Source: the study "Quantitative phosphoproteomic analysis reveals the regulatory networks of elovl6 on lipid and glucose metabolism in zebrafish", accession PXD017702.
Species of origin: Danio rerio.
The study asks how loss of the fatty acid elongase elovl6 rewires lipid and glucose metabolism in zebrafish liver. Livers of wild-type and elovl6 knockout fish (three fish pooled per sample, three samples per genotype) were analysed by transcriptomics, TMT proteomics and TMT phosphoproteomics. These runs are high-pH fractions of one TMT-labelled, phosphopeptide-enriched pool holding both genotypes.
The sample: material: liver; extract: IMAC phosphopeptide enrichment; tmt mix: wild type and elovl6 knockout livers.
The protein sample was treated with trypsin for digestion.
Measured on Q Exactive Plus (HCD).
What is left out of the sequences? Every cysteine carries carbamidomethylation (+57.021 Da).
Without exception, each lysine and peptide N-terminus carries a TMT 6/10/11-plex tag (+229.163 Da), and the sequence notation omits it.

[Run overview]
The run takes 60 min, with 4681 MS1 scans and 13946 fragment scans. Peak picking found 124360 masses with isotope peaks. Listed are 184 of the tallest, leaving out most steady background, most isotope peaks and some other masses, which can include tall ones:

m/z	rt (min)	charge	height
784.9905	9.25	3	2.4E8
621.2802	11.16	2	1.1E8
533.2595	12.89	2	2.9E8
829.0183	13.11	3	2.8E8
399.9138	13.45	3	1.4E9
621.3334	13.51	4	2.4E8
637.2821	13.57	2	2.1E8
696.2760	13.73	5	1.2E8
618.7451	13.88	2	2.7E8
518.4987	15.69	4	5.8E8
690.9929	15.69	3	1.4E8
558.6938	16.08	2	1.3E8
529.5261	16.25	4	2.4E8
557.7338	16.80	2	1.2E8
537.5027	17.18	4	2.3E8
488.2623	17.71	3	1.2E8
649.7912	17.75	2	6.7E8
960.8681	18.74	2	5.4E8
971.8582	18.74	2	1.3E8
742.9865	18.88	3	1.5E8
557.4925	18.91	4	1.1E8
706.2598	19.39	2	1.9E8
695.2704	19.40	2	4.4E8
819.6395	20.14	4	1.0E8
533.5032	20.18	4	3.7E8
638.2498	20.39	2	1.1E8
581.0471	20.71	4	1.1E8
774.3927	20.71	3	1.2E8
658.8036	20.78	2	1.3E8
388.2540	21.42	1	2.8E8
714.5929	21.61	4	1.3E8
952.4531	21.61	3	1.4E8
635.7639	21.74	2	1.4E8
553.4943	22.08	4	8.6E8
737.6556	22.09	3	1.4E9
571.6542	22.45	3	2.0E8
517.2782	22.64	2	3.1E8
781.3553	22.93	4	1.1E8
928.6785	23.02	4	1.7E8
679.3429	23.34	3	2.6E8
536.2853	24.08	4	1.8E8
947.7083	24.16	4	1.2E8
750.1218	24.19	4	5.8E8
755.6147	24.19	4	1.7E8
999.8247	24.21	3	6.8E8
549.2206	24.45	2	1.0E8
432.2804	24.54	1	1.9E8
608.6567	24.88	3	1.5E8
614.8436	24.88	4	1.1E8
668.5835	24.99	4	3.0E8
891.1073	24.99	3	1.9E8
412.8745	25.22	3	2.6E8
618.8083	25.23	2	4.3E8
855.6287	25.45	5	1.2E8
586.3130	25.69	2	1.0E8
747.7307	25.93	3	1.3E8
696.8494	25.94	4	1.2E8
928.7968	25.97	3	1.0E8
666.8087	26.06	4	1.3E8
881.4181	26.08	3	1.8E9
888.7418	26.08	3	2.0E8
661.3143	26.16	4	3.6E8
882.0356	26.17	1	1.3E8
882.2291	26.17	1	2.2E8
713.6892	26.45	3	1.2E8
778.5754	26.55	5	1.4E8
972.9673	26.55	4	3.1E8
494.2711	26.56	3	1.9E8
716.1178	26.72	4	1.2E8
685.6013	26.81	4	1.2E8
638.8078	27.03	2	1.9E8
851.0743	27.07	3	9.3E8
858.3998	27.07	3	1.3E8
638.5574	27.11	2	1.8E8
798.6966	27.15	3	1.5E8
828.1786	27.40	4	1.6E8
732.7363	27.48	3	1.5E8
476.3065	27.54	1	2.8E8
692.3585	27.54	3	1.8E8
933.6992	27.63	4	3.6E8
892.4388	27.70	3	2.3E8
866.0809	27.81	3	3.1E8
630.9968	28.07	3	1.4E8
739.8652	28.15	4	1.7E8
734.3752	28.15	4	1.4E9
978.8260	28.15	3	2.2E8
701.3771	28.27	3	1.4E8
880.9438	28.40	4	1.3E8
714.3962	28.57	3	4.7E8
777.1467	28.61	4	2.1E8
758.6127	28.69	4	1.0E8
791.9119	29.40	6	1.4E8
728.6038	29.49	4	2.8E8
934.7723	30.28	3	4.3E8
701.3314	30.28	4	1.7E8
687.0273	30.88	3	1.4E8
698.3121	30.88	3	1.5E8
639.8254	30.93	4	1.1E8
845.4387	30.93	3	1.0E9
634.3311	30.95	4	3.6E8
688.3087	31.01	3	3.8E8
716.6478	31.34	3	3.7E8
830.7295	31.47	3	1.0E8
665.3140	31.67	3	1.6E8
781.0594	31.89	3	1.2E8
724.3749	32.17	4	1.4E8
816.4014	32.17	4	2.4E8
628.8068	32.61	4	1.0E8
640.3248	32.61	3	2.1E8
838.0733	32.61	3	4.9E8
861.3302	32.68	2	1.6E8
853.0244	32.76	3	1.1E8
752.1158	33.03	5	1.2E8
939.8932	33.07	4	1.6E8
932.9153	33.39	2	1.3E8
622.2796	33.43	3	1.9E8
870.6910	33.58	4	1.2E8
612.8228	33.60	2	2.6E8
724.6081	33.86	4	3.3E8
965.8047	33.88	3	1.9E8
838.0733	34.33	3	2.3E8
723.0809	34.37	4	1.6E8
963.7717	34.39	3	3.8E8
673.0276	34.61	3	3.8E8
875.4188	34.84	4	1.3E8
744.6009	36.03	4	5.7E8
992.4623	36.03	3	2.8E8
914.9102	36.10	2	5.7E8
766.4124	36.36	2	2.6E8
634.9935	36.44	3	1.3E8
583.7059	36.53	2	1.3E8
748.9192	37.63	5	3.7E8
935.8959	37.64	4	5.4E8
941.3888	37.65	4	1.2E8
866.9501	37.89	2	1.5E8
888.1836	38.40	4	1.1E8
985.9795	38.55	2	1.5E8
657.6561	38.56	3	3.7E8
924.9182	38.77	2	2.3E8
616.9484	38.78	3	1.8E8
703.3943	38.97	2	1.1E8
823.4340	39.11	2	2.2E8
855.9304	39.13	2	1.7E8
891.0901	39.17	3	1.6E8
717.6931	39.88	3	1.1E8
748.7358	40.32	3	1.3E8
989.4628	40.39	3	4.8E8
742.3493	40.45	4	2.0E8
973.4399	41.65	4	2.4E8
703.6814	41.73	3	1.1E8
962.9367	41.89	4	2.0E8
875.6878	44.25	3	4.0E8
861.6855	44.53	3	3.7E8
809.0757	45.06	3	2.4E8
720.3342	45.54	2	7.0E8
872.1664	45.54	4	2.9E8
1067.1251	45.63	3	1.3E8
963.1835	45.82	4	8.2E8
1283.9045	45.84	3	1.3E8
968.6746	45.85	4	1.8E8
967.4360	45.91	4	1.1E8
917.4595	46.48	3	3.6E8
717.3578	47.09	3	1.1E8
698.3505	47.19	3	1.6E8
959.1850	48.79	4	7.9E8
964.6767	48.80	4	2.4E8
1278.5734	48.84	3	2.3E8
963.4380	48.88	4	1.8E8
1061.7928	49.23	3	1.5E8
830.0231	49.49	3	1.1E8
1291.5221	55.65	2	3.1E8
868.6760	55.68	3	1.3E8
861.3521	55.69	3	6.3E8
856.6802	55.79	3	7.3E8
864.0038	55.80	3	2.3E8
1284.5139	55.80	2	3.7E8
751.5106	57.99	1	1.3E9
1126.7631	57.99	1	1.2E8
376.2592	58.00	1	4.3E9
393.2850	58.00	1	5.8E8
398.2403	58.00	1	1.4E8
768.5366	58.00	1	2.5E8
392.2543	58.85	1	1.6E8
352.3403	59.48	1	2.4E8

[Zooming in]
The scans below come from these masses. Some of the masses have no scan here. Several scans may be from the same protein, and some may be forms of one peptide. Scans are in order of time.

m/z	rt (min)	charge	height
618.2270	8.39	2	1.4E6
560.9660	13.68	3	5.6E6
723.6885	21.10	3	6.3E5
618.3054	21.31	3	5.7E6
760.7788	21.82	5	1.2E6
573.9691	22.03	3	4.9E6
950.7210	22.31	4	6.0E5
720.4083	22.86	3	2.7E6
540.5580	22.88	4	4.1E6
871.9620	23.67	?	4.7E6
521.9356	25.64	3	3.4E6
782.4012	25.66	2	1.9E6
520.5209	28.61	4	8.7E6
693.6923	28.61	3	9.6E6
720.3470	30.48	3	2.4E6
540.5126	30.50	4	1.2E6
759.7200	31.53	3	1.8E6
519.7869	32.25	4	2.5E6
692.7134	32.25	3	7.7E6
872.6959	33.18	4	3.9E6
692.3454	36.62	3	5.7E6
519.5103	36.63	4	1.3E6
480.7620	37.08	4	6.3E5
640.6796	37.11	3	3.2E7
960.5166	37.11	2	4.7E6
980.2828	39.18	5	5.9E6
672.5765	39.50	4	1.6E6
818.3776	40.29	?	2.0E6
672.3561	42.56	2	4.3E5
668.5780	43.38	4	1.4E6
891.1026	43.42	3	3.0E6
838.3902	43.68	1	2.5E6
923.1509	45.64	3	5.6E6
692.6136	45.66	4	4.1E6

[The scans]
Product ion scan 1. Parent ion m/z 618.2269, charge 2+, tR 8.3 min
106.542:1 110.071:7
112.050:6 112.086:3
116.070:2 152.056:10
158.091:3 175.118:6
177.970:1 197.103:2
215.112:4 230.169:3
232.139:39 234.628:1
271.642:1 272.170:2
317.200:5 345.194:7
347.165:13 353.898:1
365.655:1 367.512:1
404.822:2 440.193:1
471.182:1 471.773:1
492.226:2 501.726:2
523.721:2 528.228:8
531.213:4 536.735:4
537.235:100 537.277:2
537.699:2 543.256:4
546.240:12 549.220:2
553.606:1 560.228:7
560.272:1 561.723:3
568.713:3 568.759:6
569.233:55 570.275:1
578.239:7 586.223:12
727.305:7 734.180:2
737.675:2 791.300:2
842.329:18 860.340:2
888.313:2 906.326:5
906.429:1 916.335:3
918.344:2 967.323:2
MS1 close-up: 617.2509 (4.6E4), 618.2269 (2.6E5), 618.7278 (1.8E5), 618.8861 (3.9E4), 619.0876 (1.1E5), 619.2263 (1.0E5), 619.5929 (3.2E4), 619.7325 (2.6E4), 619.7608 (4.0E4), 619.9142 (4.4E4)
Putative peptide: DM(+15.99)DS(+79.97)DDGR
Confidence in the match: 0.90
Source protein: Active breakpoint cluster region-related protein isoform 1 (abr, A0AB13AA35)
Peak labels:
112.086	immonium R-NH3
158.091	y1-NH3
175.118	y1
215.112	y2-NH3
230.169	cleaved tag
232.139	y2
317.200	a1
345.194	b1
347.165	y3
492.226	b2
531.213	y5-H3PO4
543.256	b3-CH4SO
569.233	precursor-H3PO4^2
586.223	precursor-CH4SO^2
791.300	b5-H3PO4
906.326	b6-H3PO4

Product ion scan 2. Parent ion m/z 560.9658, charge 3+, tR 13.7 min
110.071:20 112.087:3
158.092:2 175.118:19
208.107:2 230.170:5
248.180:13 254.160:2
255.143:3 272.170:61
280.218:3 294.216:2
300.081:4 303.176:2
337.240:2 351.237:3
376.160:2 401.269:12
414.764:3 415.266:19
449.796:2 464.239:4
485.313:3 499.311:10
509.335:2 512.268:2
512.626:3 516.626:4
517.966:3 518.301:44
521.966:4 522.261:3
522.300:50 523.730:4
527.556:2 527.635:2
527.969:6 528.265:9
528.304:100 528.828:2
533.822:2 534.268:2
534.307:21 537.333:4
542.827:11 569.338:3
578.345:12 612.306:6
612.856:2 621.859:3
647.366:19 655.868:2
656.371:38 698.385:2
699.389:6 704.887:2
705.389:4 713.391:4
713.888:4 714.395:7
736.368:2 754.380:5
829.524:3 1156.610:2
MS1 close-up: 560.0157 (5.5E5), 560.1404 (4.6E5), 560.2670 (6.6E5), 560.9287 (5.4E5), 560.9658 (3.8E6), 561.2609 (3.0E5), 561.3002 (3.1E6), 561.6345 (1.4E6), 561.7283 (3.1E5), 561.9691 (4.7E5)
Putative peptide: KNQPASASS(+79.97)PR
Confidence in the match: 0.95
Source protein: Ecm29 proteasome adaptor and scaffold (ecpas, B8A5L1)
Peak labels:
112.087	immonium R-NH3
158.092	y1-NH3
175.118	y1
230.170	cleaved tag
254.160	y2-H2O
255.143	y2-NH3
272.170	y2
294.216	b1^2
351.237	b2^2
415.266	b3^2
499.311	b5^2
528.304	precursor-H3PO4^3
533.822	b6-H2O^2
542.827	b6^2
569.338	b7-H2O^2
578.345	b7^2
612.856	b8-H2O^2
621.859	b8^2
656.371	b9-H3PO4^2
754.380	y8-H3PO4
829.524	b3

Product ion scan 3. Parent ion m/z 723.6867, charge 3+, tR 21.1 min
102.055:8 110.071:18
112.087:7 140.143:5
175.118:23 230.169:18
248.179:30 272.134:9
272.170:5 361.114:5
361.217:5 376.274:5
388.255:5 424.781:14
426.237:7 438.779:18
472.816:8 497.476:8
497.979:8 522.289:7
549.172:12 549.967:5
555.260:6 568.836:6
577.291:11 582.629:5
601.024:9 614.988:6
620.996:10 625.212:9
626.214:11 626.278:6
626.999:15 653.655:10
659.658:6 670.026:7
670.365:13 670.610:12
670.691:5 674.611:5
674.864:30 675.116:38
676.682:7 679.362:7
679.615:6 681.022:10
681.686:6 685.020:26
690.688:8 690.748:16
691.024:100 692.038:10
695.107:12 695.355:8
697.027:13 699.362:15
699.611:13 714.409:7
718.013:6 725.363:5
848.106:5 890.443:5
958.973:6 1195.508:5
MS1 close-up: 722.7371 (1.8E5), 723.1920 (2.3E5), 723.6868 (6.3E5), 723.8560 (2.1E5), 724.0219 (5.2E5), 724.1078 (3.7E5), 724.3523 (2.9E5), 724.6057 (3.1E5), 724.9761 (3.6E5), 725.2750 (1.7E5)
Putative peptide: KTSTPYSS(+79.97)SDSESVR
Confidence in the match: 0.35
Runners-up: KTSTPYS(+79.97)SSDSESVR, 0.25; KTSTPYSSS(+79.97)DSESVR, 0.25
Localization is not certain.
Source protein: Protein Wiz isoform X1 (wiza, I3ITC3)
Peak labels for the leading candidate:
102.055	immonium E
112.087	immonium R-NH3
175.118	y1
230.169	cleaved tag
361.217	y3
388.255	b3^2
438.779	b4^2
568.836	b6^2
577.291	y5
691.024	precursor-H3PO4^3
718.013	precursor-NH3^3
1195.508	y11-H3PO4

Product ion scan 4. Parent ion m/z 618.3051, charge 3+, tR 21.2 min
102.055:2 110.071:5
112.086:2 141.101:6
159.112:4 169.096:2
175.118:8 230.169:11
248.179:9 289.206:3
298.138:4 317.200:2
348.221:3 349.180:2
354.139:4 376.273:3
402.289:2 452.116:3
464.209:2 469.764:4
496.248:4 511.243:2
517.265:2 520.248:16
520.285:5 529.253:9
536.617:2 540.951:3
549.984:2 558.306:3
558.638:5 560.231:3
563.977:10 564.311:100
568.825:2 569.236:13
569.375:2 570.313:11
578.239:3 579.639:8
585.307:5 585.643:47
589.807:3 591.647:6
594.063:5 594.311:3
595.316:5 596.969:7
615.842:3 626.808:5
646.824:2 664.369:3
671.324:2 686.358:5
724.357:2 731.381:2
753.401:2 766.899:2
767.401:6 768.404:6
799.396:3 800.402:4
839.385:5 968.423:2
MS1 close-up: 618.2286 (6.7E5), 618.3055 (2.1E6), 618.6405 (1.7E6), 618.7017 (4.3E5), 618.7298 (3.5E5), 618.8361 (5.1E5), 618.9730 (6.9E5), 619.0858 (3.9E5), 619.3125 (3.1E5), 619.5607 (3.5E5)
Putative peptide: SLM(+15.99)GNS(+79.97)NEYKR
Confidence in the match: 0.80
Source protein: Multiple C2 and transmembrane domain-containing protein 2 isoform X1 (mctp2b, A0AC58G3D3), if the peptide is right
Peak labels:
102.055	immonium E
112.086	immonium R-NH3
175.118	y1
230.169	cleaved tag
289.206	a1
317.200	b1
348.221	y3^2
402.289	a2
469.764	y5^2
585.643	precursor-H3PO4^3
589.807	y8-H3PO4^2
596.969	precursor-CH4SO^3

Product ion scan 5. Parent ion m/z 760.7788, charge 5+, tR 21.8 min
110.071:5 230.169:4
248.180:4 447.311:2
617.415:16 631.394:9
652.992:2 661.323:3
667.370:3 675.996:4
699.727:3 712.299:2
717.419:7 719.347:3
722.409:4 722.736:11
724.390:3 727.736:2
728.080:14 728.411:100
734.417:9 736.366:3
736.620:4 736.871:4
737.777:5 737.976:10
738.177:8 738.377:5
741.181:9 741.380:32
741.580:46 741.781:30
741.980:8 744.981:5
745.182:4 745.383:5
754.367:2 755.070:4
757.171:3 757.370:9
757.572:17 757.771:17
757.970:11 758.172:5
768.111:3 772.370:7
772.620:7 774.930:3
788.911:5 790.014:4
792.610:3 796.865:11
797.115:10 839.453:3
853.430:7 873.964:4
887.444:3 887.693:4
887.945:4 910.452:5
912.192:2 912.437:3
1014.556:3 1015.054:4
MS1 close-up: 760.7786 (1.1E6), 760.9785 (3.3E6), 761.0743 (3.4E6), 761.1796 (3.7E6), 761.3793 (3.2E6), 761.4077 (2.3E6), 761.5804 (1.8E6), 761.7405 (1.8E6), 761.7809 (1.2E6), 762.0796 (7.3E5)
Putative peptide: AKETSESAANEENHSEN(+0.98)GDAKT(+79.97)NAVAK
Confidence in the match: 0.35
Runners-up: AKETSESAANEENHS(+79.97)ENGDAKTNAVAK isolated at M+1, 0.15; AKETSESAANEENHSENGDAKT(+79.97)N(+0.98)AVAK, 0.15; AKETSESAANEENHSENGDAKT(+79.97)NAVAK isolated at M+1, 0.05
Source protein: High mobility group nucleosome-binding domain 6 (hmgn6, E7FFT5), if the peptide is right
Peak labels for the leading candidate:
110.071	immonium H
230.169	cleaved tag
447.311	y2
617.415	y4
652.992	b14^3
667.370	b9^2
724.390	b10^2
741.181	precursor-H3PO4^5
741.380	precursor-H3PO4^5 iso1
741.580	precursor-H3PO4^5 iso2
741.781	precursor-H3PO4^5 iso3
757.171	precursor-H2O^5
757.370	precursor-NH3^5
757.572	precursor-NH3^5 iso1
757.771	precursor-NH3^5 iso2
757.970	precursor-NH3^5 iso3
788.911	b11^2
853.430	b12^2
910.452	b13^2

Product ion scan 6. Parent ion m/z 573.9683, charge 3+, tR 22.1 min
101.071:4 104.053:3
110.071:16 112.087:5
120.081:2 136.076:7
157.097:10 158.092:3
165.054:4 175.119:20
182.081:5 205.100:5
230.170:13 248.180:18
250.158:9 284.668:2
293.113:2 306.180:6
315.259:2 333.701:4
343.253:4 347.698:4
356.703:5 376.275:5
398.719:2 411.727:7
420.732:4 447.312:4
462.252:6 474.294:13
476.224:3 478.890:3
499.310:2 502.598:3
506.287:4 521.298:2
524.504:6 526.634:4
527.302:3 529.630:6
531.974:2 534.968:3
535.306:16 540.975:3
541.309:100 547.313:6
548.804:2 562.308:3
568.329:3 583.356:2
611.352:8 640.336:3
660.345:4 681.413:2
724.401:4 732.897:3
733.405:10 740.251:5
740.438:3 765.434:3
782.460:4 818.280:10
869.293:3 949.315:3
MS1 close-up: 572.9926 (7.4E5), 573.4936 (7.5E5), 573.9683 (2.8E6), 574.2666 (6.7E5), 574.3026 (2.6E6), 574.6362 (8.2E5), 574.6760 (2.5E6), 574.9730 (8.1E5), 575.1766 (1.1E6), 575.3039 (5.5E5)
Putative peptide: LMHTQTLS(+79.97)PARR
Confidence in the match: 0.98
Source protein: Protein FAM83G (fam83gb, A0A8M2BI56)
Peak labels:
101.071	immonium Q
104.053	immonium M
110.071	immonium H
112.087	immonium R-NH3
158.092	y1-NH3
175.119	y1
230.170	cleaved tag
250.158	y4^2
284.668	y5-H3PO4^2
306.180	b3^2
315.259	a1
343.253	b1
347.698	b4-H2O^2
356.703	b4^2
411.727	b5-H2O^2
420.732	b5^2
462.252	b6-H2O^2
474.294	b2
499.310	y4
506.287	y9-H3PO4^2
541.309	precursor-H3PO4^3
562.308	b8-H3PO4^2
568.329	y5-H3PO4
583.356	a3
611.352	b3
640.336	y11-H3PO4^2
681.413	y6-H3PO4
724.401	b11-H3PO4^2
782.460	y7-H3PO4

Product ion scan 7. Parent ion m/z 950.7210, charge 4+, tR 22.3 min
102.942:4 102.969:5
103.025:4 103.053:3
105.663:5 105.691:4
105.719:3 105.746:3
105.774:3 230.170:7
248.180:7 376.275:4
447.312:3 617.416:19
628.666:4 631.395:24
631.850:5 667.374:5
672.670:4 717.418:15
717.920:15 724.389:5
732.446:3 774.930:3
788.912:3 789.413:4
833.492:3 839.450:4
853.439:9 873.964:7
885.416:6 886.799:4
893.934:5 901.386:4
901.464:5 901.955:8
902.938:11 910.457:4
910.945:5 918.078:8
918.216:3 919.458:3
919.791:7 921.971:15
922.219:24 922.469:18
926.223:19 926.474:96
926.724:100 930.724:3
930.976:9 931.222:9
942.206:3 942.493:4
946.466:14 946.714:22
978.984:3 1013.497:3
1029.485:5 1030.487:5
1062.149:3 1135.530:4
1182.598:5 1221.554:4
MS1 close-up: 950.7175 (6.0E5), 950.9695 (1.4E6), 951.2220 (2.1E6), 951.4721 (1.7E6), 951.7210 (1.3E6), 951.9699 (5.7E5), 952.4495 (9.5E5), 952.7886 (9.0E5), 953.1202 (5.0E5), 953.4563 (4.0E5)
Putative peptide: AKETSESAANEENHS(+79.97)ENGDAKTN(+0.98)AVAK
Confidence in the match: 0.85
Source protein: High mobility group nucleosome-binding domain 6 (hmgn6, E7FFT5)
Peak labels:
230.170	cleaved tag
376.275	y1
447.312	y2
617.416	y4
631.395	y8^2
631.850	b8^2
667.374	b9^2
717.418	y10^2
717.920	y10^2 iso1
724.389	b10^2
732.446	y5
788.912	b11^2
789.413	b11^2 iso1
833.492	y6
853.439	b12^2
901.955	b13-NH3^2
910.457	b13^2
922.469	y13^2
926.223	precursor-H3PO4^4
946.466	precursor-NH3^4
946.714	precursor-NH3^4 iso1
978.984	b14^2
1013.497	b15-H3PO4^2

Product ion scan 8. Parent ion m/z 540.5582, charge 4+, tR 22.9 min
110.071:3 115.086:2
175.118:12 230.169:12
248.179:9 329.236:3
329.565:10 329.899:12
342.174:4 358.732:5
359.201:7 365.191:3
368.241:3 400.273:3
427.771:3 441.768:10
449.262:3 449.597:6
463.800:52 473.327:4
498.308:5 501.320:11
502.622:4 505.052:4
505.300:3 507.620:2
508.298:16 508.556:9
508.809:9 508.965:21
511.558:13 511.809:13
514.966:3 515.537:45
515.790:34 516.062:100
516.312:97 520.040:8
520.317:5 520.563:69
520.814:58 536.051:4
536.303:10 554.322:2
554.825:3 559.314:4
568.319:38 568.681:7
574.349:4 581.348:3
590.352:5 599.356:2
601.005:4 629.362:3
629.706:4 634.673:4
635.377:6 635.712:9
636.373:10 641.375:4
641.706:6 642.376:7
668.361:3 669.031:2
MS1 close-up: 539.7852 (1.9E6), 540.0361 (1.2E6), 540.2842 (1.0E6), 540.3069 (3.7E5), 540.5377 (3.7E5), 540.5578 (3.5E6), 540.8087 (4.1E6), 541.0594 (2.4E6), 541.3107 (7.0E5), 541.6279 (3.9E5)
Putative peptide: VATPQRPSS(+79.97)PIKPSR
Confidence in the match: 0.98
Source protein: Bromodomain-containing protein 1b isoform X1 (brd1b, A0A8M2BA66)
Peak labels:
175.118	y1
230.169	cleaved tag
329.236	b1
342.174	y3-NH3
358.732	y4^2
359.201	y3
400.273	b2
441.768	b6^2
463.800	y6^2
473.327	a3
498.308	y7-H3PO4^2
501.320	b3
516.062	precursor-H3PO4^4
516.312	precursor-H3PO4^4 iso1
536.051	precursor-H2O^4
536.303	precursor-NH3^4
568.319	b9-H3PO4^2
590.352	y9-H3PO4^2
601.005	b12^3

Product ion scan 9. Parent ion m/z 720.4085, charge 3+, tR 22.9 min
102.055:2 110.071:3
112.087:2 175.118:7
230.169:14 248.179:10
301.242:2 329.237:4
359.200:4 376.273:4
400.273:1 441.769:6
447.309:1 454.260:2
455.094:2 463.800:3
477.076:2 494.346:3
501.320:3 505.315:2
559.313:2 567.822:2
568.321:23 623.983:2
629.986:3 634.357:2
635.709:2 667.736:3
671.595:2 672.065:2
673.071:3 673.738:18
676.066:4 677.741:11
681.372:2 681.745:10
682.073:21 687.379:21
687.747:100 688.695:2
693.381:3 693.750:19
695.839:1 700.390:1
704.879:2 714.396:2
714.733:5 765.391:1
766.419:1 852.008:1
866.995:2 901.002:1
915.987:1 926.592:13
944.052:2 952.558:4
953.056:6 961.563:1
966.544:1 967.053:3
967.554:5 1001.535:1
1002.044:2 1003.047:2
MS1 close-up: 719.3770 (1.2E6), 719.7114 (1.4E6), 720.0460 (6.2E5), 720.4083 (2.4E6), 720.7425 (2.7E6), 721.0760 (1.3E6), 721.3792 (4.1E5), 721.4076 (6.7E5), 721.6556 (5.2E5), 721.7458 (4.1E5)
The same neutral mass as scan 8, at another charge and at about the same time. The peaks in common include scan 8's b1, b2, b3, b6^2, y1, y3 and y6^2.
Putative peptide: VATPQRPSS(+79.97)PIKPSR
Confidence in the match: 0.95
Source protein: Bromodomain-containing protein 1b isoform X1 (brd1b, A0A8M2BA66)
Peak labels:
112.087	immonium R-NH3
175.118	y1
230.169	cleaved tag
301.242	a1
329.237	b1
359.200	y3
400.273	b2
441.769	b6^2
463.800	y6^2
501.320	b3
568.321	b9-H3PO4^2
687.747	precursor-H3PO4^3
714.396	precursor-H2O^3
714.733	precursor-NH3^3
852.008	b12-H3PO4^2
866.995	y14-H3PO4^2
901.002	b12^2
915.987	y14^2
926.592	y6
944.052	b14-H3PO4^2
961.563	b7-H2O

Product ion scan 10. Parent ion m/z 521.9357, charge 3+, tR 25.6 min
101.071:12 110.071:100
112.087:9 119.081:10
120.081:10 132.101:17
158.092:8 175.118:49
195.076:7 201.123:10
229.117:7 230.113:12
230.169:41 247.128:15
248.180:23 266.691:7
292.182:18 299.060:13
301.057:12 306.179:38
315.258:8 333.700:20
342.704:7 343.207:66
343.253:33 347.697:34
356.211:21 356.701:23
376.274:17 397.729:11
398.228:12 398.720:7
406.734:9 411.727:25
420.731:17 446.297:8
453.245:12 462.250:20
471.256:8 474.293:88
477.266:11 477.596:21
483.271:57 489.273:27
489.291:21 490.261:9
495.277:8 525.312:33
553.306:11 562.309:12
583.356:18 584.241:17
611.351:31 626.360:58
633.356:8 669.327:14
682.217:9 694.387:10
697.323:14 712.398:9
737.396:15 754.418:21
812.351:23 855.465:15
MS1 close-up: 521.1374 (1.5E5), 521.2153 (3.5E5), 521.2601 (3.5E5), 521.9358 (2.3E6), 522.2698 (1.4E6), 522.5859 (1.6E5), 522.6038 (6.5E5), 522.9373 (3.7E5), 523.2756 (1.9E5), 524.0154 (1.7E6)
Against scan 6, the neutral mass is about 156.10 Da lighter. Shared peaks include scan 6's b1, b2, b3, b3^2, b4^2, b5^2 and y1. Moved by the same mass: that scan's y4 to 343.207 (y3 here).
Putative peptide: LMHTQTLS(+79.97)PAR
Confidence in the match: 0.99
Source protein: Protein FAM83G (fam83gb, A0A8M2BI56)
Peak labels:
101.071	immonium Q
110.071	immonium H
112.087	immonium R-NH3
158.092	y1-NH3
175.118	y1
230.113	internal-TQ
230.169	cleaved tag
306.179	b3^2
315.258	a1
343.207	y3
343.253	b1
347.697	b4-H2O^2
356.701	b4^2
411.727	b5-H2O^2
420.731	b5^2
446.297	a2
462.250	b6-H2O^2
471.256	b6^2
474.293	b2
489.273	precursor-H3PO4^3
525.312	y5-H3PO4
562.309	b8-H3PO4^2
583.356	a3
611.351	b3
626.360	y6-H3PO4
694.387	b4-H2O
712.398	b4
754.418	y7-H3PO4
855.465	y8-H3PO4

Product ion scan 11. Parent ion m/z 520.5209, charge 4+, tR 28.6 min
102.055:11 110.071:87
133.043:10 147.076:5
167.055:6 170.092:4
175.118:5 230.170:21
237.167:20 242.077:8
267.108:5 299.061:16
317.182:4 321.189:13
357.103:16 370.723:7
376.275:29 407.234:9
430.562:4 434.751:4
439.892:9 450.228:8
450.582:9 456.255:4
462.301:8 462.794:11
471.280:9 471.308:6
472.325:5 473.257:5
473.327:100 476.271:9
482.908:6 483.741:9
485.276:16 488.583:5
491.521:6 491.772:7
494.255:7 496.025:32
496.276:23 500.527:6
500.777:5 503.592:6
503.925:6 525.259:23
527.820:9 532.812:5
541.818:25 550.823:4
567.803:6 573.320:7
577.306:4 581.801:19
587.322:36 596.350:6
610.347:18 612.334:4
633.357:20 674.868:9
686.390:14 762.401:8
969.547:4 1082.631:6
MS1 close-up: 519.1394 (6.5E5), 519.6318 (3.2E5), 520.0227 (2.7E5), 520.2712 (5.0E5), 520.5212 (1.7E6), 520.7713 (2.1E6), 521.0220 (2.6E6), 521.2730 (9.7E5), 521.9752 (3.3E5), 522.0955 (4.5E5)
Putative peptide: RWS(+79.97)VQTIHECPK
Confidence in the match: 0.99
Source protein: GATOR2 complex protein WDR59 isoform X1 (wdr59, A0A286YB35)
Peak labels:
102.055	immonium E
110.071	immonium H
133.043	immonium C(cam)
230.170	cleaved tag
237.167	y2^2
267.108	internal-HE
317.182	y3^2
321.189	b3-H3PO4^2
370.723	b4-H3PO4^2
376.275	y1
434.751	b5-H3PO4^2
439.892	b8^3
473.327	y2
482.908	b9^3
483.741	b5^2
485.276	b6-H3PO4^2
496.025	precursor-H3PO4^4
496.276	precursor-H3PO4^4 iso1
525.259	b6-H2O^2
541.818	b7-H3PO4^2
581.801	b7-H2O^2
610.347	b8-H3PO4^2
633.357	y3
674.868	b9-H3PO4^2
762.401	y4
969.547	b6-H3PO4
1082.631	b7-H3PO4

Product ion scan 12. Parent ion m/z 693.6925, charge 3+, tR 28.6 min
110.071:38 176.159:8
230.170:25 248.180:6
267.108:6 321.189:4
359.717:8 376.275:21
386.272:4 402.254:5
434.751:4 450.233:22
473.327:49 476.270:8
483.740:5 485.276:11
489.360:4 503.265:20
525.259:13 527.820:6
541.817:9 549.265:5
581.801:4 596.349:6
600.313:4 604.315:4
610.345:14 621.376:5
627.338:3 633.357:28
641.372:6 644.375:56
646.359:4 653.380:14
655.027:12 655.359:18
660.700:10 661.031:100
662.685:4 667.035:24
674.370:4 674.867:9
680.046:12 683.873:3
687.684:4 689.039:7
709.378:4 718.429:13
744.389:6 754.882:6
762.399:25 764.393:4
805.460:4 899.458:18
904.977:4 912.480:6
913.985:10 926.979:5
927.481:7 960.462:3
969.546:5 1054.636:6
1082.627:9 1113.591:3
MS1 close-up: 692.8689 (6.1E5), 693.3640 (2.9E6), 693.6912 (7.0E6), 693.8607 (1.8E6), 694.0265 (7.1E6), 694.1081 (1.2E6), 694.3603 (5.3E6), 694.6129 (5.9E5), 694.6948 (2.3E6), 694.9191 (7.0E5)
The same neutral mass as scan 11, in a different charge state and at about the same time. Recurring here: that scan's b5^2, y1, y2, y3 and y4.
Putative peptide: RWS(+79.97)VQTIHECPK
Confidence in the match: 0.99
Source protein: GATOR2 complex protein WDR59 isoform X1 (wdr59, A0A286YB35)
Peak labels:
110.071	immonium H
230.170	cleaved tag
267.108	internal-HE
321.189	b3-H3PO4^2
376.275	y1
386.272	b1
434.751	b5-H3PO4^2
450.233	y5^2
473.327	y2
483.740	b5^2
485.276	b6-H3PO4^2
525.259	b6-H2O^2
541.817	b7-H3PO4^2
581.801	b7-H2O^2
610.345	b8-H3PO4^2
633.357	y3
641.372	b3-H3PO4
661.031	precursor-H3PO4^3
674.867	b9-H3PO4^2
687.684	precursor-H2O^3
744.389	y4-H2O
754.882	b10-H3PO4^2
762.399	y4
899.458	y5
969.546	b6-H3PO4
1082.627	b7-H3PO4
1113.591	y7

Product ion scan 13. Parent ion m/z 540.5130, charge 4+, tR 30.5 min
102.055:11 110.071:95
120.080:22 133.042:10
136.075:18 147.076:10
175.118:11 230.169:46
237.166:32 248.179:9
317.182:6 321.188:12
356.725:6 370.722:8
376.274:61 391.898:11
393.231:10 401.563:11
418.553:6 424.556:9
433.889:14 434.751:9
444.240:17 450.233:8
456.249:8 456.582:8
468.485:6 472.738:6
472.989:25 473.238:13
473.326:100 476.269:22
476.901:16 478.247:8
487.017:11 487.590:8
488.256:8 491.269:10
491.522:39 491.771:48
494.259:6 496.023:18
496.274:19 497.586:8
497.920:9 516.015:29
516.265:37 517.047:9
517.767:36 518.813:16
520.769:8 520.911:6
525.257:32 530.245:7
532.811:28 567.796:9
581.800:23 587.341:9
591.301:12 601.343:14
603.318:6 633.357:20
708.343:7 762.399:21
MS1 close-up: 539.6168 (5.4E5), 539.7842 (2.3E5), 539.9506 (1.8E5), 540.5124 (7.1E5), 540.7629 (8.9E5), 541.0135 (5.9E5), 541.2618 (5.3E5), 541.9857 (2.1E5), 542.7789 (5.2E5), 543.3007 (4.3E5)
Against scan 12, the neutral mass is about 79.97 Da heavier. Shared peaks include scan 12's y1, y2, y3, y4 and y5^2.
Putative peptide: RWS(+79.97)VQT(+79.97)IHECPK
Confidence in the match: 0.99
Source protein: GATOR2 complex protein WDR59 isoform X1 (wdr59, A0A286YB35)
Peak labels:
102.055	immonium E
110.071	immonium H
133.042	immonium C(cam)
230.169	cleaved tag
237.166	y2^2
317.182	y3^2
321.188	b3-H3PO4^2
370.722	b4-H3PO4^2
376.274	y1
434.751	b5-H3PO4^2
450.233	y5^2
473.326	y2
516.015	precursor-H3PO4^4
516.265	precursor-H3PO4^4 iso1
525.257	b6-H3PO4^2
581.800	b7-H3PO4^2
633.357	y3
762.399	y4

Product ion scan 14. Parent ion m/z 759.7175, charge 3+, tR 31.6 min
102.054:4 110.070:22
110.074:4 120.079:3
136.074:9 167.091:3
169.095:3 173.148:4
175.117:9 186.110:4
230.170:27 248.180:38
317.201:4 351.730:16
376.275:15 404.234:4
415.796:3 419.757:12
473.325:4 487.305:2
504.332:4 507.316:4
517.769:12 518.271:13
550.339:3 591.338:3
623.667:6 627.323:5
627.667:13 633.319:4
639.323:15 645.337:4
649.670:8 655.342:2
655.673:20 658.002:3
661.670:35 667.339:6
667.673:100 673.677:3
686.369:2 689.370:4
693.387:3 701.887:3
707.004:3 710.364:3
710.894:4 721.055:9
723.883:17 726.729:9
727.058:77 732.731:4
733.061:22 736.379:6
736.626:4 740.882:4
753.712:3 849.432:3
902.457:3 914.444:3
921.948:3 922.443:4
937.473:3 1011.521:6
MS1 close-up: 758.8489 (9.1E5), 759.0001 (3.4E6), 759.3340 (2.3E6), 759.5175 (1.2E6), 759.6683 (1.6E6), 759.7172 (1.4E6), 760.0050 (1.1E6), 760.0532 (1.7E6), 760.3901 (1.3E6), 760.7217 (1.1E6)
Putative peptide: SSPFEENKS(+79.97)PEMK
Confidence in the match: 0.70
Source protein: Pumilio homolog 2 (pum2, A0A8M1NFM3), if the peptide is right
Peak labels:
102.054	immonium E
120.079	immonium F
230.170	cleaved tag
317.201	b1
376.275	y1
404.234	b2
507.316	y2
689.370	b8^2
701.887	y8-H3PO4^2
723.883	b9-H3PO4^2
727.058	precursor-H3PO4^3
753.712	precursor-H2O^3
902.457	b12-H3PO4^2
937.473	y11^2

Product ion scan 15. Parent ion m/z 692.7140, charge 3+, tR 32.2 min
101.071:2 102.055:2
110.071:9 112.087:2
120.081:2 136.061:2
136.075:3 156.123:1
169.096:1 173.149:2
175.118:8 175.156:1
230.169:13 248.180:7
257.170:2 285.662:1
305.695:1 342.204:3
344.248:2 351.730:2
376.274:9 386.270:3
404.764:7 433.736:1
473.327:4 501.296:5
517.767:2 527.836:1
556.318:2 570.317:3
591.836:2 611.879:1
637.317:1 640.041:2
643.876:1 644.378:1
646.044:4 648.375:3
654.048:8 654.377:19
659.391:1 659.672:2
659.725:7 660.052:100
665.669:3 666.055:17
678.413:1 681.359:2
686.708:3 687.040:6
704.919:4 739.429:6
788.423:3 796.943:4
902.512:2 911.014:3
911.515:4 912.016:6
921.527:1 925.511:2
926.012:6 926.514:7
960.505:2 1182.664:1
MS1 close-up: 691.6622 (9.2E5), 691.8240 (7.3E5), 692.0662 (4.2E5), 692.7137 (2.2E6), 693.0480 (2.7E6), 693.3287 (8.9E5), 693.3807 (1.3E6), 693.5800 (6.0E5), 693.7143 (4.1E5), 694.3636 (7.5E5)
Putative peptide: RDS(+79.97)LLASSELYKR
Confidence in the match: 0.99
Source protein: Pumilio homolog 2 (pum2, A0A8M1NFM3)
Peak labels:
102.055	immonium E
112.087	immonium R-NH3
136.075	immonium Y
175.118	y1
230.169	cleaved tag
285.662	b3-H3PO4^2
342.204	b4-H3PO4^2
386.270	b1
404.764	y4^2
501.296	b2
517.767	b7-H2O^2
556.318	y7^2
570.317	b3-H3PO4
591.836	y8^2
648.375	y9^2
660.052	precursor-H3PO4^3
678.413	y3-NH3
686.708	precursor-H2O^3
687.040	precursor-NH3^3
704.919	y10^2
739.429	y11-H3PO4^2
788.423	y11^2
796.943	y12-H3PO4^2
902.512	b12-H3PO4^2
1182.664	y8

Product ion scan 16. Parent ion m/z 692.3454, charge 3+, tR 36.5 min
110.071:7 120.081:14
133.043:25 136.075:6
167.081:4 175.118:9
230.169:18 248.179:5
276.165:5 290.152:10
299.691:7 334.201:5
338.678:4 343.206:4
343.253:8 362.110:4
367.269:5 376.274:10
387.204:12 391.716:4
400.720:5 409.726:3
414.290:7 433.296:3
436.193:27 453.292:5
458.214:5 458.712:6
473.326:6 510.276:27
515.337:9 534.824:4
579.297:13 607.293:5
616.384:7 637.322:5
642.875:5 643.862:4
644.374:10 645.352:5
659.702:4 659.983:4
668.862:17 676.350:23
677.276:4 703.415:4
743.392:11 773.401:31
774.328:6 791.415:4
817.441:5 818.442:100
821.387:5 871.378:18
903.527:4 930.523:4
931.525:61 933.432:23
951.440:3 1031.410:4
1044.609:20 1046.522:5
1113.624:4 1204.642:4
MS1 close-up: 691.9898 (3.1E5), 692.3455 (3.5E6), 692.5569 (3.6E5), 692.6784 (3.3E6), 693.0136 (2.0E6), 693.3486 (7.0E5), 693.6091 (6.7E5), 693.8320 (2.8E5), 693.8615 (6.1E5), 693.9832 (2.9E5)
Putative peptide: LATTSDLICPPS(+79.97)PHTR
Confidence in the match: 0.99
Source protein: PHD finger protein 20-like protein 1 (phf20l1, A0A8M9PDN4)
Peak labels:
110.071	immonium H
133.043	immonium C(cam)
175.118	y1
230.169	cleaved tag
276.165	y2
290.152	y5-H3PO4^2
338.678	y6-H3PO4^2
343.253	b1
362.110	internal-PPS(+79.97)
387.204	y7-H3PO4^2
414.290	b2
436.193	y7^2
510.276	y4
515.337	b3
579.297	y5-H3PO4
616.384	b4
676.350	y6-H3PO4
677.276	y5
703.415	b5
773.401	y7-H3PO4
774.328	y6
818.442	b6
871.378	y7
903.527	a7
931.525	b7
933.432	y8-H3PO4
1031.410	y8
1044.609	b8
1046.522	y9-H3PO4
1204.642	b9

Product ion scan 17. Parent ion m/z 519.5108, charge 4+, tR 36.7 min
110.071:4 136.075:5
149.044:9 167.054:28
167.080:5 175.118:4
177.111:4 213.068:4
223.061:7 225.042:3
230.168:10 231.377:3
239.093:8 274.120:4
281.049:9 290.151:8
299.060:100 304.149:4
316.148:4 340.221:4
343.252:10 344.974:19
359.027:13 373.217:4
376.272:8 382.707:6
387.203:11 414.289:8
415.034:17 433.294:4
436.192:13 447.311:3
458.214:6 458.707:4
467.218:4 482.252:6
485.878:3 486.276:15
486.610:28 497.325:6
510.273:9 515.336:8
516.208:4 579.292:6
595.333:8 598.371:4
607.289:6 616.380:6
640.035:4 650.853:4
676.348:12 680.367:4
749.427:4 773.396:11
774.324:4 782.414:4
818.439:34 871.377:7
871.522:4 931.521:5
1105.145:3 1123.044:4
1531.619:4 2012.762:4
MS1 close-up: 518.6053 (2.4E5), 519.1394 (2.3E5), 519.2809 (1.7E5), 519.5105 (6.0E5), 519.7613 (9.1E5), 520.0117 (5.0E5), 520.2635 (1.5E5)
The same neutral mass as scan 16, in a different charge state and at about the same time. Shared peaks include scan 16's b4, b6, b7, y1, y4, y6, y7 and y7^2.
Putative peptide: LATTSDLICPPS(+79.97)PHTR
Confidence in the match: 0.99
Source protein: PHD finger protein 20-like protein 1 (phf20l1, A0A8M9PDN4)
Peak labels:
110.071	immonium H
175.118	y1
230.168	cleaved tag
290.151	y5-H3PO4^2
316.148	internal-SDL
343.252	b1
387.203	y7-H3PO4^2
414.289	b2
436.192	y7^2
467.218	y8-H3PO4^2
497.325	b3-H2O
510.273	y4
515.336	b3
516.208	y8^2
579.292	y5-H3PO4
598.371	b4-H2O
616.380	b4
676.348	y6-H3PO4
773.396	y7-H3PO4
774.324	y6
818.439	b6
871.377	y7
931.521	b7

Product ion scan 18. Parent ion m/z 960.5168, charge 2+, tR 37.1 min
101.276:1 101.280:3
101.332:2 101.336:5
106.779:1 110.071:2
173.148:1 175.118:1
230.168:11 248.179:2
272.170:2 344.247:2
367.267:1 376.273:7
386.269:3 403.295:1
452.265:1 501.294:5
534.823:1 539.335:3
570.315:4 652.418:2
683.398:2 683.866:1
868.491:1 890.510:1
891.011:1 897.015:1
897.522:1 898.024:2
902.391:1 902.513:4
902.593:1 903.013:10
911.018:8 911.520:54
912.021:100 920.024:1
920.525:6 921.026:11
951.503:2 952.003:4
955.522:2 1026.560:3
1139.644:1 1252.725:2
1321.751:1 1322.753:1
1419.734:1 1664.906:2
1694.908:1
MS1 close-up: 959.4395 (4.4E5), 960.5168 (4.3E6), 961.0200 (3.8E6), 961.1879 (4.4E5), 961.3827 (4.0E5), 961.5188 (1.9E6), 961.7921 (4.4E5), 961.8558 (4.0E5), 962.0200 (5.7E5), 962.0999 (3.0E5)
Compared with scan 15, this peptide measures about 156.10 Da lighter. The peaks in common include that scan's b1 and b2. Moved by the same mass: scan 15's y8 to 1026.560 (y7 here).
Putative peptide: RDS(+79.97)LLASSELYK
Confidence in the match: 0.99
Source protein: Pumilio homolog 2 (pum2, A0A8M1NFM3)
Peak labels:
230.168	cleaved tag
376.273	y1
386.269	b1
501.294	b2
539.335	y2
570.315	b3-H3PO4
652.418	y3
683.398	b4-H3PO4
868.491	y5
911.520	precursor-H3PO4^2
912.021	precursor-H3PO4^2 iso1
951.503	precursor-H2O^2
952.003	precursor-NH3^2
955.522	y6
1026.560	y7
1139.644	y8
1252.725	y9
1321.751	y10-H3PO4
1322.753	y10-H3PO4 iso1
1419.734	y10

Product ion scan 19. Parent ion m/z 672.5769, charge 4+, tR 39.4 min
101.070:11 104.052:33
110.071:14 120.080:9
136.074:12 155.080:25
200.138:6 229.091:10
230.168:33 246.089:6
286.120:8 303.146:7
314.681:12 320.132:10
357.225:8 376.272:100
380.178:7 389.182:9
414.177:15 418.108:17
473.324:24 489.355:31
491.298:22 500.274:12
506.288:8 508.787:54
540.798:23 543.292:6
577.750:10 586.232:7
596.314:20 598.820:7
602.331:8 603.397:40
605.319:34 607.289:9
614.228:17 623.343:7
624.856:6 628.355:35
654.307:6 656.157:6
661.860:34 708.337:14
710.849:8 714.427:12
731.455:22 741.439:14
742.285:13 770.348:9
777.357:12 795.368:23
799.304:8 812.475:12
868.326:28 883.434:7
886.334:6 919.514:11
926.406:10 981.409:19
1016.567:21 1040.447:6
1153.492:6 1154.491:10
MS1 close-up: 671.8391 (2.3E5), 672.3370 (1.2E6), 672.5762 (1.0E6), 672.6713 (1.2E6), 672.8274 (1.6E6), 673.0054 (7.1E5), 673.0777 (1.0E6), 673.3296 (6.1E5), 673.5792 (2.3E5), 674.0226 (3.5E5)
Putative peptide: M(+15.99)TETSMNNLLES(+79.97)AQALHDK
Confidence in the match: 0.99
Source protein: Asialoglycoprotein receptor 1 (asgr1a, F8W3Q0)
Peak labels:
101.070	immonium Q
104.052	immonium M
110.071	immonium H
229.091	internal-NN
230.168	cleaved tag
246.089	internal-MN
314.681	y3^2
376.272	y1
491.298	y2
506.288	y7^2
540.798	y8-H3PO4^2
543.292	b3-CH4SO
605.319	y9-H3PO4^2
607.289	b3
628.355	y3
654.307	y9^2
661.860	y10-H3PO4^2
708.337	b4
710.849	y10^2
741.439	y4
777.357	b5-H2O
795.368	b5
812.475	y5
926.406	b6
1040.447	b7
1154.491	b8

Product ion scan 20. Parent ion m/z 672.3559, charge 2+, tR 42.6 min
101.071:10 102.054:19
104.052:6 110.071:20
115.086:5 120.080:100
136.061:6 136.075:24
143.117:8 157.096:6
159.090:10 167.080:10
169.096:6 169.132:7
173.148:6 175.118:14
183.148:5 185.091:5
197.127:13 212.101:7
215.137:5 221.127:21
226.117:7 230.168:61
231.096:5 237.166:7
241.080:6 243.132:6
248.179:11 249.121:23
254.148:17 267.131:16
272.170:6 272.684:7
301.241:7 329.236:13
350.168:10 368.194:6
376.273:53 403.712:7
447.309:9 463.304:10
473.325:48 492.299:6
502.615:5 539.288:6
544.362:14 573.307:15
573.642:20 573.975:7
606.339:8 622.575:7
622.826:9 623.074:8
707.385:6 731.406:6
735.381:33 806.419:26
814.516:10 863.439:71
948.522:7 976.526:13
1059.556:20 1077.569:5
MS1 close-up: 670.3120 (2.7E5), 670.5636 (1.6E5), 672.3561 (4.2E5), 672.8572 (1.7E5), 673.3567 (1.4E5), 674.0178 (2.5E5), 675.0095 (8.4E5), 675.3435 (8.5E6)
Putative peptide: VYNEAGLTFT
Confidence in the match: 0.99
Source protein: glutamate dehydrogenase [NAD(P)(+)] (glud1b, Q6P3L9)
Peak labels:
102.054	y1-H2O
120.080	immonium F
136.075	immonium Y
197.127	internal-LT-H2O
215.137	internal-LT
230.168	cleaved tag
249.121	y2-H2O
267.131	y2
301.241	a1
329.236	b1
350.168	y3-H2O
492.299	b2
606.339	b3
707.385	a4
735.381	b4
806.419	b5
863.439	b6
948.522	a7
976.526	b7
1059.556	b8-H2O
1077.569	b8

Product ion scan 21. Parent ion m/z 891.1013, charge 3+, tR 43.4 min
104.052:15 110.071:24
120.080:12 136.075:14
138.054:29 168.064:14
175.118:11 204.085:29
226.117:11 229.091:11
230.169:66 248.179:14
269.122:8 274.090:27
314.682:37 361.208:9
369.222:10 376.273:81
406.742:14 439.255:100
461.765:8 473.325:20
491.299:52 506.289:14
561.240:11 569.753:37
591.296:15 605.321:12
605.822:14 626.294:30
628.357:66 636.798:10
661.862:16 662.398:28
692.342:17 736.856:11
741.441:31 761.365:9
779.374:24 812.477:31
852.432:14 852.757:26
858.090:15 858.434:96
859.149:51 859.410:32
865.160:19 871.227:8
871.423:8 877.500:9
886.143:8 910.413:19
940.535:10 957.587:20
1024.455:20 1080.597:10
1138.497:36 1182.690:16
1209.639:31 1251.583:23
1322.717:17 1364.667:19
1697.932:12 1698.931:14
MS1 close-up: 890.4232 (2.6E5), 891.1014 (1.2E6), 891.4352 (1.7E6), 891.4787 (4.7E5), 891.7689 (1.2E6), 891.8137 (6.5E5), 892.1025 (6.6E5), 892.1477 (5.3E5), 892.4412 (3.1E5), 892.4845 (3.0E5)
Against scan 19, this peptide measures about 16.00 Da lighter. Shared peaks include that scan's y1, y2, y3, y3^2, y4, y5 and y7^2. Moved by the same mass: scan 19's b3 to 591.296, b4 to 692.342, b5 to 779.374, b6 to 910.413, b7 to 1024.455.
Putative peptide: MTETSMNNLLES(+79.97)AQALHDK
Confidence in the match: 0.99
Source protein: Asialoglycoprotein receptor 1 (asgr1a, F8W3Q0)
Peak labels:
104.052	immonium M
110.071	immonium H
229.091	internal-NN
230.169	cleaved tag
314.682	y3^2
361.208	b1
376.273	y1
406.742	y5^2
461.765	y6-H2O^2
491.299	y2
506.289	y7^2
591.296	b3
605.321	y9-H3PO4^2
605.822	y9-H3PO4^2 iso1
628.357	y3
661.862	y10-H3PO4^2
692.342	b4
741.441	y4
761.365	b5-H2O
779.374	b5
812.477	y5
858.434	precursor-H3PO4^3
910.413	b6
940.535	y6
1024.455	b7
1080.597	y8-H3PO4
1138.497	b8
1209.639	y9-H3PO4
1251.583	b9
1322.717	y10-H3PO4
1364.667	b10

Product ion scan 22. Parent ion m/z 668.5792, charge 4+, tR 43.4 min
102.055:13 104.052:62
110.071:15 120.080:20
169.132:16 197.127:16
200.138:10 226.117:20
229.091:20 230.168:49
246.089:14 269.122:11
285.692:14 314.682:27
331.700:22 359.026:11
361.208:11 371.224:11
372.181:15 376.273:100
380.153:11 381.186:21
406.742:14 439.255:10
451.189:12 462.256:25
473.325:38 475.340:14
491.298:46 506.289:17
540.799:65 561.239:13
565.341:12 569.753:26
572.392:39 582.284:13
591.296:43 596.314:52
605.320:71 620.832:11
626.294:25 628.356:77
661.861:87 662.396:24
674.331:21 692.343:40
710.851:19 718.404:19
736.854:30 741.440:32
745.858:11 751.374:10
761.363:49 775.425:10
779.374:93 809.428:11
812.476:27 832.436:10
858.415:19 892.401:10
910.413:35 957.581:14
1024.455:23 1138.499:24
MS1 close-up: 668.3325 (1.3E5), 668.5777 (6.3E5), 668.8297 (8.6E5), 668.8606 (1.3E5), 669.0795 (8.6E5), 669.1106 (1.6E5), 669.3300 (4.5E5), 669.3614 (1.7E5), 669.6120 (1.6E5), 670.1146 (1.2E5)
Same neutral mass as scan 21, at another charge and at about the same time. Recurring here: that scan's y1, y2, y3, y3^2, y4, y5, y5^2 and y7^2.
Putative peptide: MTETSMNNLLES(+79.97)AQALHDK
Confidence in the match: 0.99
Source protein: Asialoglycoprotein receptor 1 (asgr1a, F8W3Q0)
Peak labels:
102.055	immonium E
104.052	immonium M
110.071	immonium H
229.091	internal-NN
230.168	cleaved tag
246.089	internal-MN
314.682	y3^2
361.208	b1
371.224	y4^2
376.273	y1
406.742	y5^2
462.256	b2
491.298	y2
506.289	y7^2
540.799	y8-H3PO4^2
591.296	b3
605.320	y9-H3PO4^2
628.356	y3
661.861	y10-H3PO4^2
674.331	b4-H2O
692.343	b4
710.851	y10^2
718.404	y11-H3PO4^2
741.440	y4
751.374	a5
761.363	b5-H2O
775.425	y12-H3PO4^2
779.374	b5
812.476	y5
892.401	b6-H2O
910.413	b6
1024.455	b7
1138.499	b8

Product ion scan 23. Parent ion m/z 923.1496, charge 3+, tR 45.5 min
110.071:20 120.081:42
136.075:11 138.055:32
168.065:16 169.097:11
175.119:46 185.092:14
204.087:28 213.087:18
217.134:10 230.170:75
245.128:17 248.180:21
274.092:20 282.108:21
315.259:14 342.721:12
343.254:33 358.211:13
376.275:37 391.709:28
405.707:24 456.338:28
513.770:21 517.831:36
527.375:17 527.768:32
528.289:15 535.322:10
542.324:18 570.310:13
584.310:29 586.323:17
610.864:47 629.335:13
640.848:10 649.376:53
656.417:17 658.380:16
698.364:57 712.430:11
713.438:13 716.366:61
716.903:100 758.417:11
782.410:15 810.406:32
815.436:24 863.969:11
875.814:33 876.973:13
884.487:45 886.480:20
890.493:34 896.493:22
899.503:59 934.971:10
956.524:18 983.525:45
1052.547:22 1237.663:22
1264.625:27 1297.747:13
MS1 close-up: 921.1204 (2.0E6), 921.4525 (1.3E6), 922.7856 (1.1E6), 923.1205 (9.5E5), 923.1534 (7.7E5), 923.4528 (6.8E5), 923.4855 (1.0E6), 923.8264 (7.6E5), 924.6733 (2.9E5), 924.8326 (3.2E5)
Putative peptide: IIAEGAN(+0.98)GPT(+79.97)TPDADKIFIER
Confidence in the match: 0.85
Source protein: glutamate dehydrogenase [NAD(P)(+)] (glud1b, Q6P3L9)
Peak labels:
120.081	immonium F
175.119	y1
230.170	cleaved tag
315.259	a1
343.254	b1
456.338	b2
517.831	y6^2
527.375	b3
610.864	y8^2
656.417	b4
713.438	b5
716.903	y10^2
758.417	y11-H2O^2
890.493	precursor-H3PO4^3
899.503	b7
934.971	y14^2
956.524	b8
1237.663	b11-H3PO4

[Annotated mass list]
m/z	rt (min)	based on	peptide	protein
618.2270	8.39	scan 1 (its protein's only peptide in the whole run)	DM(+15.99)DS(+79.97)DDGR	abr (rests on one peptide)
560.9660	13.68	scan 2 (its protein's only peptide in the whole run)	KNQPASASS(+79.97)PR	ecpas (rests on one peptide)
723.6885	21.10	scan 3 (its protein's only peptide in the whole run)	KTSTPYSS(+79.97)SDSESVR (site uncertain)	wiza (rests on one peptide)
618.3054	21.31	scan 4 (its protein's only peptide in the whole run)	SLM(+15.99)GNS(+79.97)NEYKR (uncertain)	mctp2b, if the peptide is right (rests on one peptide)
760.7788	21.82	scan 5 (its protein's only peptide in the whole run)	AKETSESAANEENHSEN(+0.98)GDAKT(+79.97)NAVAK (only a guess)	hmgn6, if the peptide is right (rests on one peptide)
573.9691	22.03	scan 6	LMHTQTLS(+79.97)PARR	fam83gb
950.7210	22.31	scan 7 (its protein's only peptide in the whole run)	AKETSESAANEENHS(+79.97)ENGDAKTN(+0.98)AVAK	hmgn6 (rests on one peptide)
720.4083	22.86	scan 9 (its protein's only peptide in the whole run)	VATPQRPSS(+79.97)PIKPSR	brd1b (rests on one peptide)
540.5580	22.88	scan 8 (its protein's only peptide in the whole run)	VATPQRPSS(+79.97)PIKPSR	brd1b (rests on one peptide)
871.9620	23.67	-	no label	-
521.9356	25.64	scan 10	LMHTQTLS(+79.97)PAR	fam83gb
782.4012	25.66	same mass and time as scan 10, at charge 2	LMHTQTLS(+79.97)PAR	fam83gb
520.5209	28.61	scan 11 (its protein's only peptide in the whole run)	RWS(+79.97)VQTIHECPK	wdr59 (rests on one peptide)
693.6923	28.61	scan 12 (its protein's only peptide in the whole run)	RWS(+79.97)VQTIHECPK	wdr59 (rests on one peptide)
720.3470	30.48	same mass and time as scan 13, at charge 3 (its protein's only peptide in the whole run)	RWS(+79.97)VQT(+79.97)IHECPK	wdr59 (rests on one peptide)
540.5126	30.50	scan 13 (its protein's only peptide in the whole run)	RWS(+79.97)VQT(+79.97)IHECPK	wdr59 (rests on one peptide)
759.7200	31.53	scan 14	SSPFEENKS(+79.97)PEMK (uncertain)	pum2, if the peptide is right
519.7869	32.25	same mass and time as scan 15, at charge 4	RDS(+79.97)LLASSELYKR	pum2
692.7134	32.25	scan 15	RDS(+79.97)LLASSELYKR	pum2
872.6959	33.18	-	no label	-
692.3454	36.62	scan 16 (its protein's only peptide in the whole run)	LATTSDLICPPS(+79.97)PHTR	phf20l1 (rests on one peptide)
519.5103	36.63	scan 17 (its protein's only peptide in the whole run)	LATTSDLICPPS(+79.97)PHTR	phf20l1 (rests on one peptide)
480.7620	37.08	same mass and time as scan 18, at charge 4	RDS(+79.97)LLASSELYK	pum2
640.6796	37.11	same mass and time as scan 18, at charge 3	RDS(+79.97)LLASSELYK	pum2
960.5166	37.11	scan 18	RDS(+79.97)LLASSELYK	pum2
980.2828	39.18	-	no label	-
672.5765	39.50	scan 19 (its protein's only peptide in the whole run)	M(+15.99)TETSMNNLLES(+79.97)AQALHDK	asgr1a (rests on one peptide)
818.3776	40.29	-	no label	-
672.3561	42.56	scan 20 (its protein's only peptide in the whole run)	VYNEAGLTFT	glud1b (rests on one peptide)
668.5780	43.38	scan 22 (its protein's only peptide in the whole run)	MTETSMNNLLES(+79.97)AQALHDK	asgr1a (rests on one peptide)
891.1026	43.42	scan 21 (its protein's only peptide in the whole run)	MTETSMNNLLES(+79.97)AQALHDK	asgr1a (rests on one peptide)
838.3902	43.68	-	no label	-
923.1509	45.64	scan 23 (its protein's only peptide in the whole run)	IIAEGAN(+0.98)GPT(+79.97)TPDADKIFIER	glud1b (rests on one peptide)
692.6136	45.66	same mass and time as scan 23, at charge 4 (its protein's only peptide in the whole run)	IIAEGAN(+0.98)GPT(+79.97)TPDADKIFIER	glud1b (rests on one peptide)

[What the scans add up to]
- Scans 6 and 10: 2 peptides of Protein FAM83G (fam83gb, A0A8M2BI56). These scans cover residues 754-765 of its 822 residues.
- Scans 15 and 18: 2 peptides of Pumilio homolog 2 (pum2, A0A8M1NFM3). These scans cover residues 703-715 of its 1206 residues. Scan 14 may belong here too.
- Scans 20 and 23: 2 peptides of glutamate dehydrogenase [NAD(P)(+)] (glud1b, Q6P3L9). These scans cover residues 384-404 and 533-542 of its 542 residues.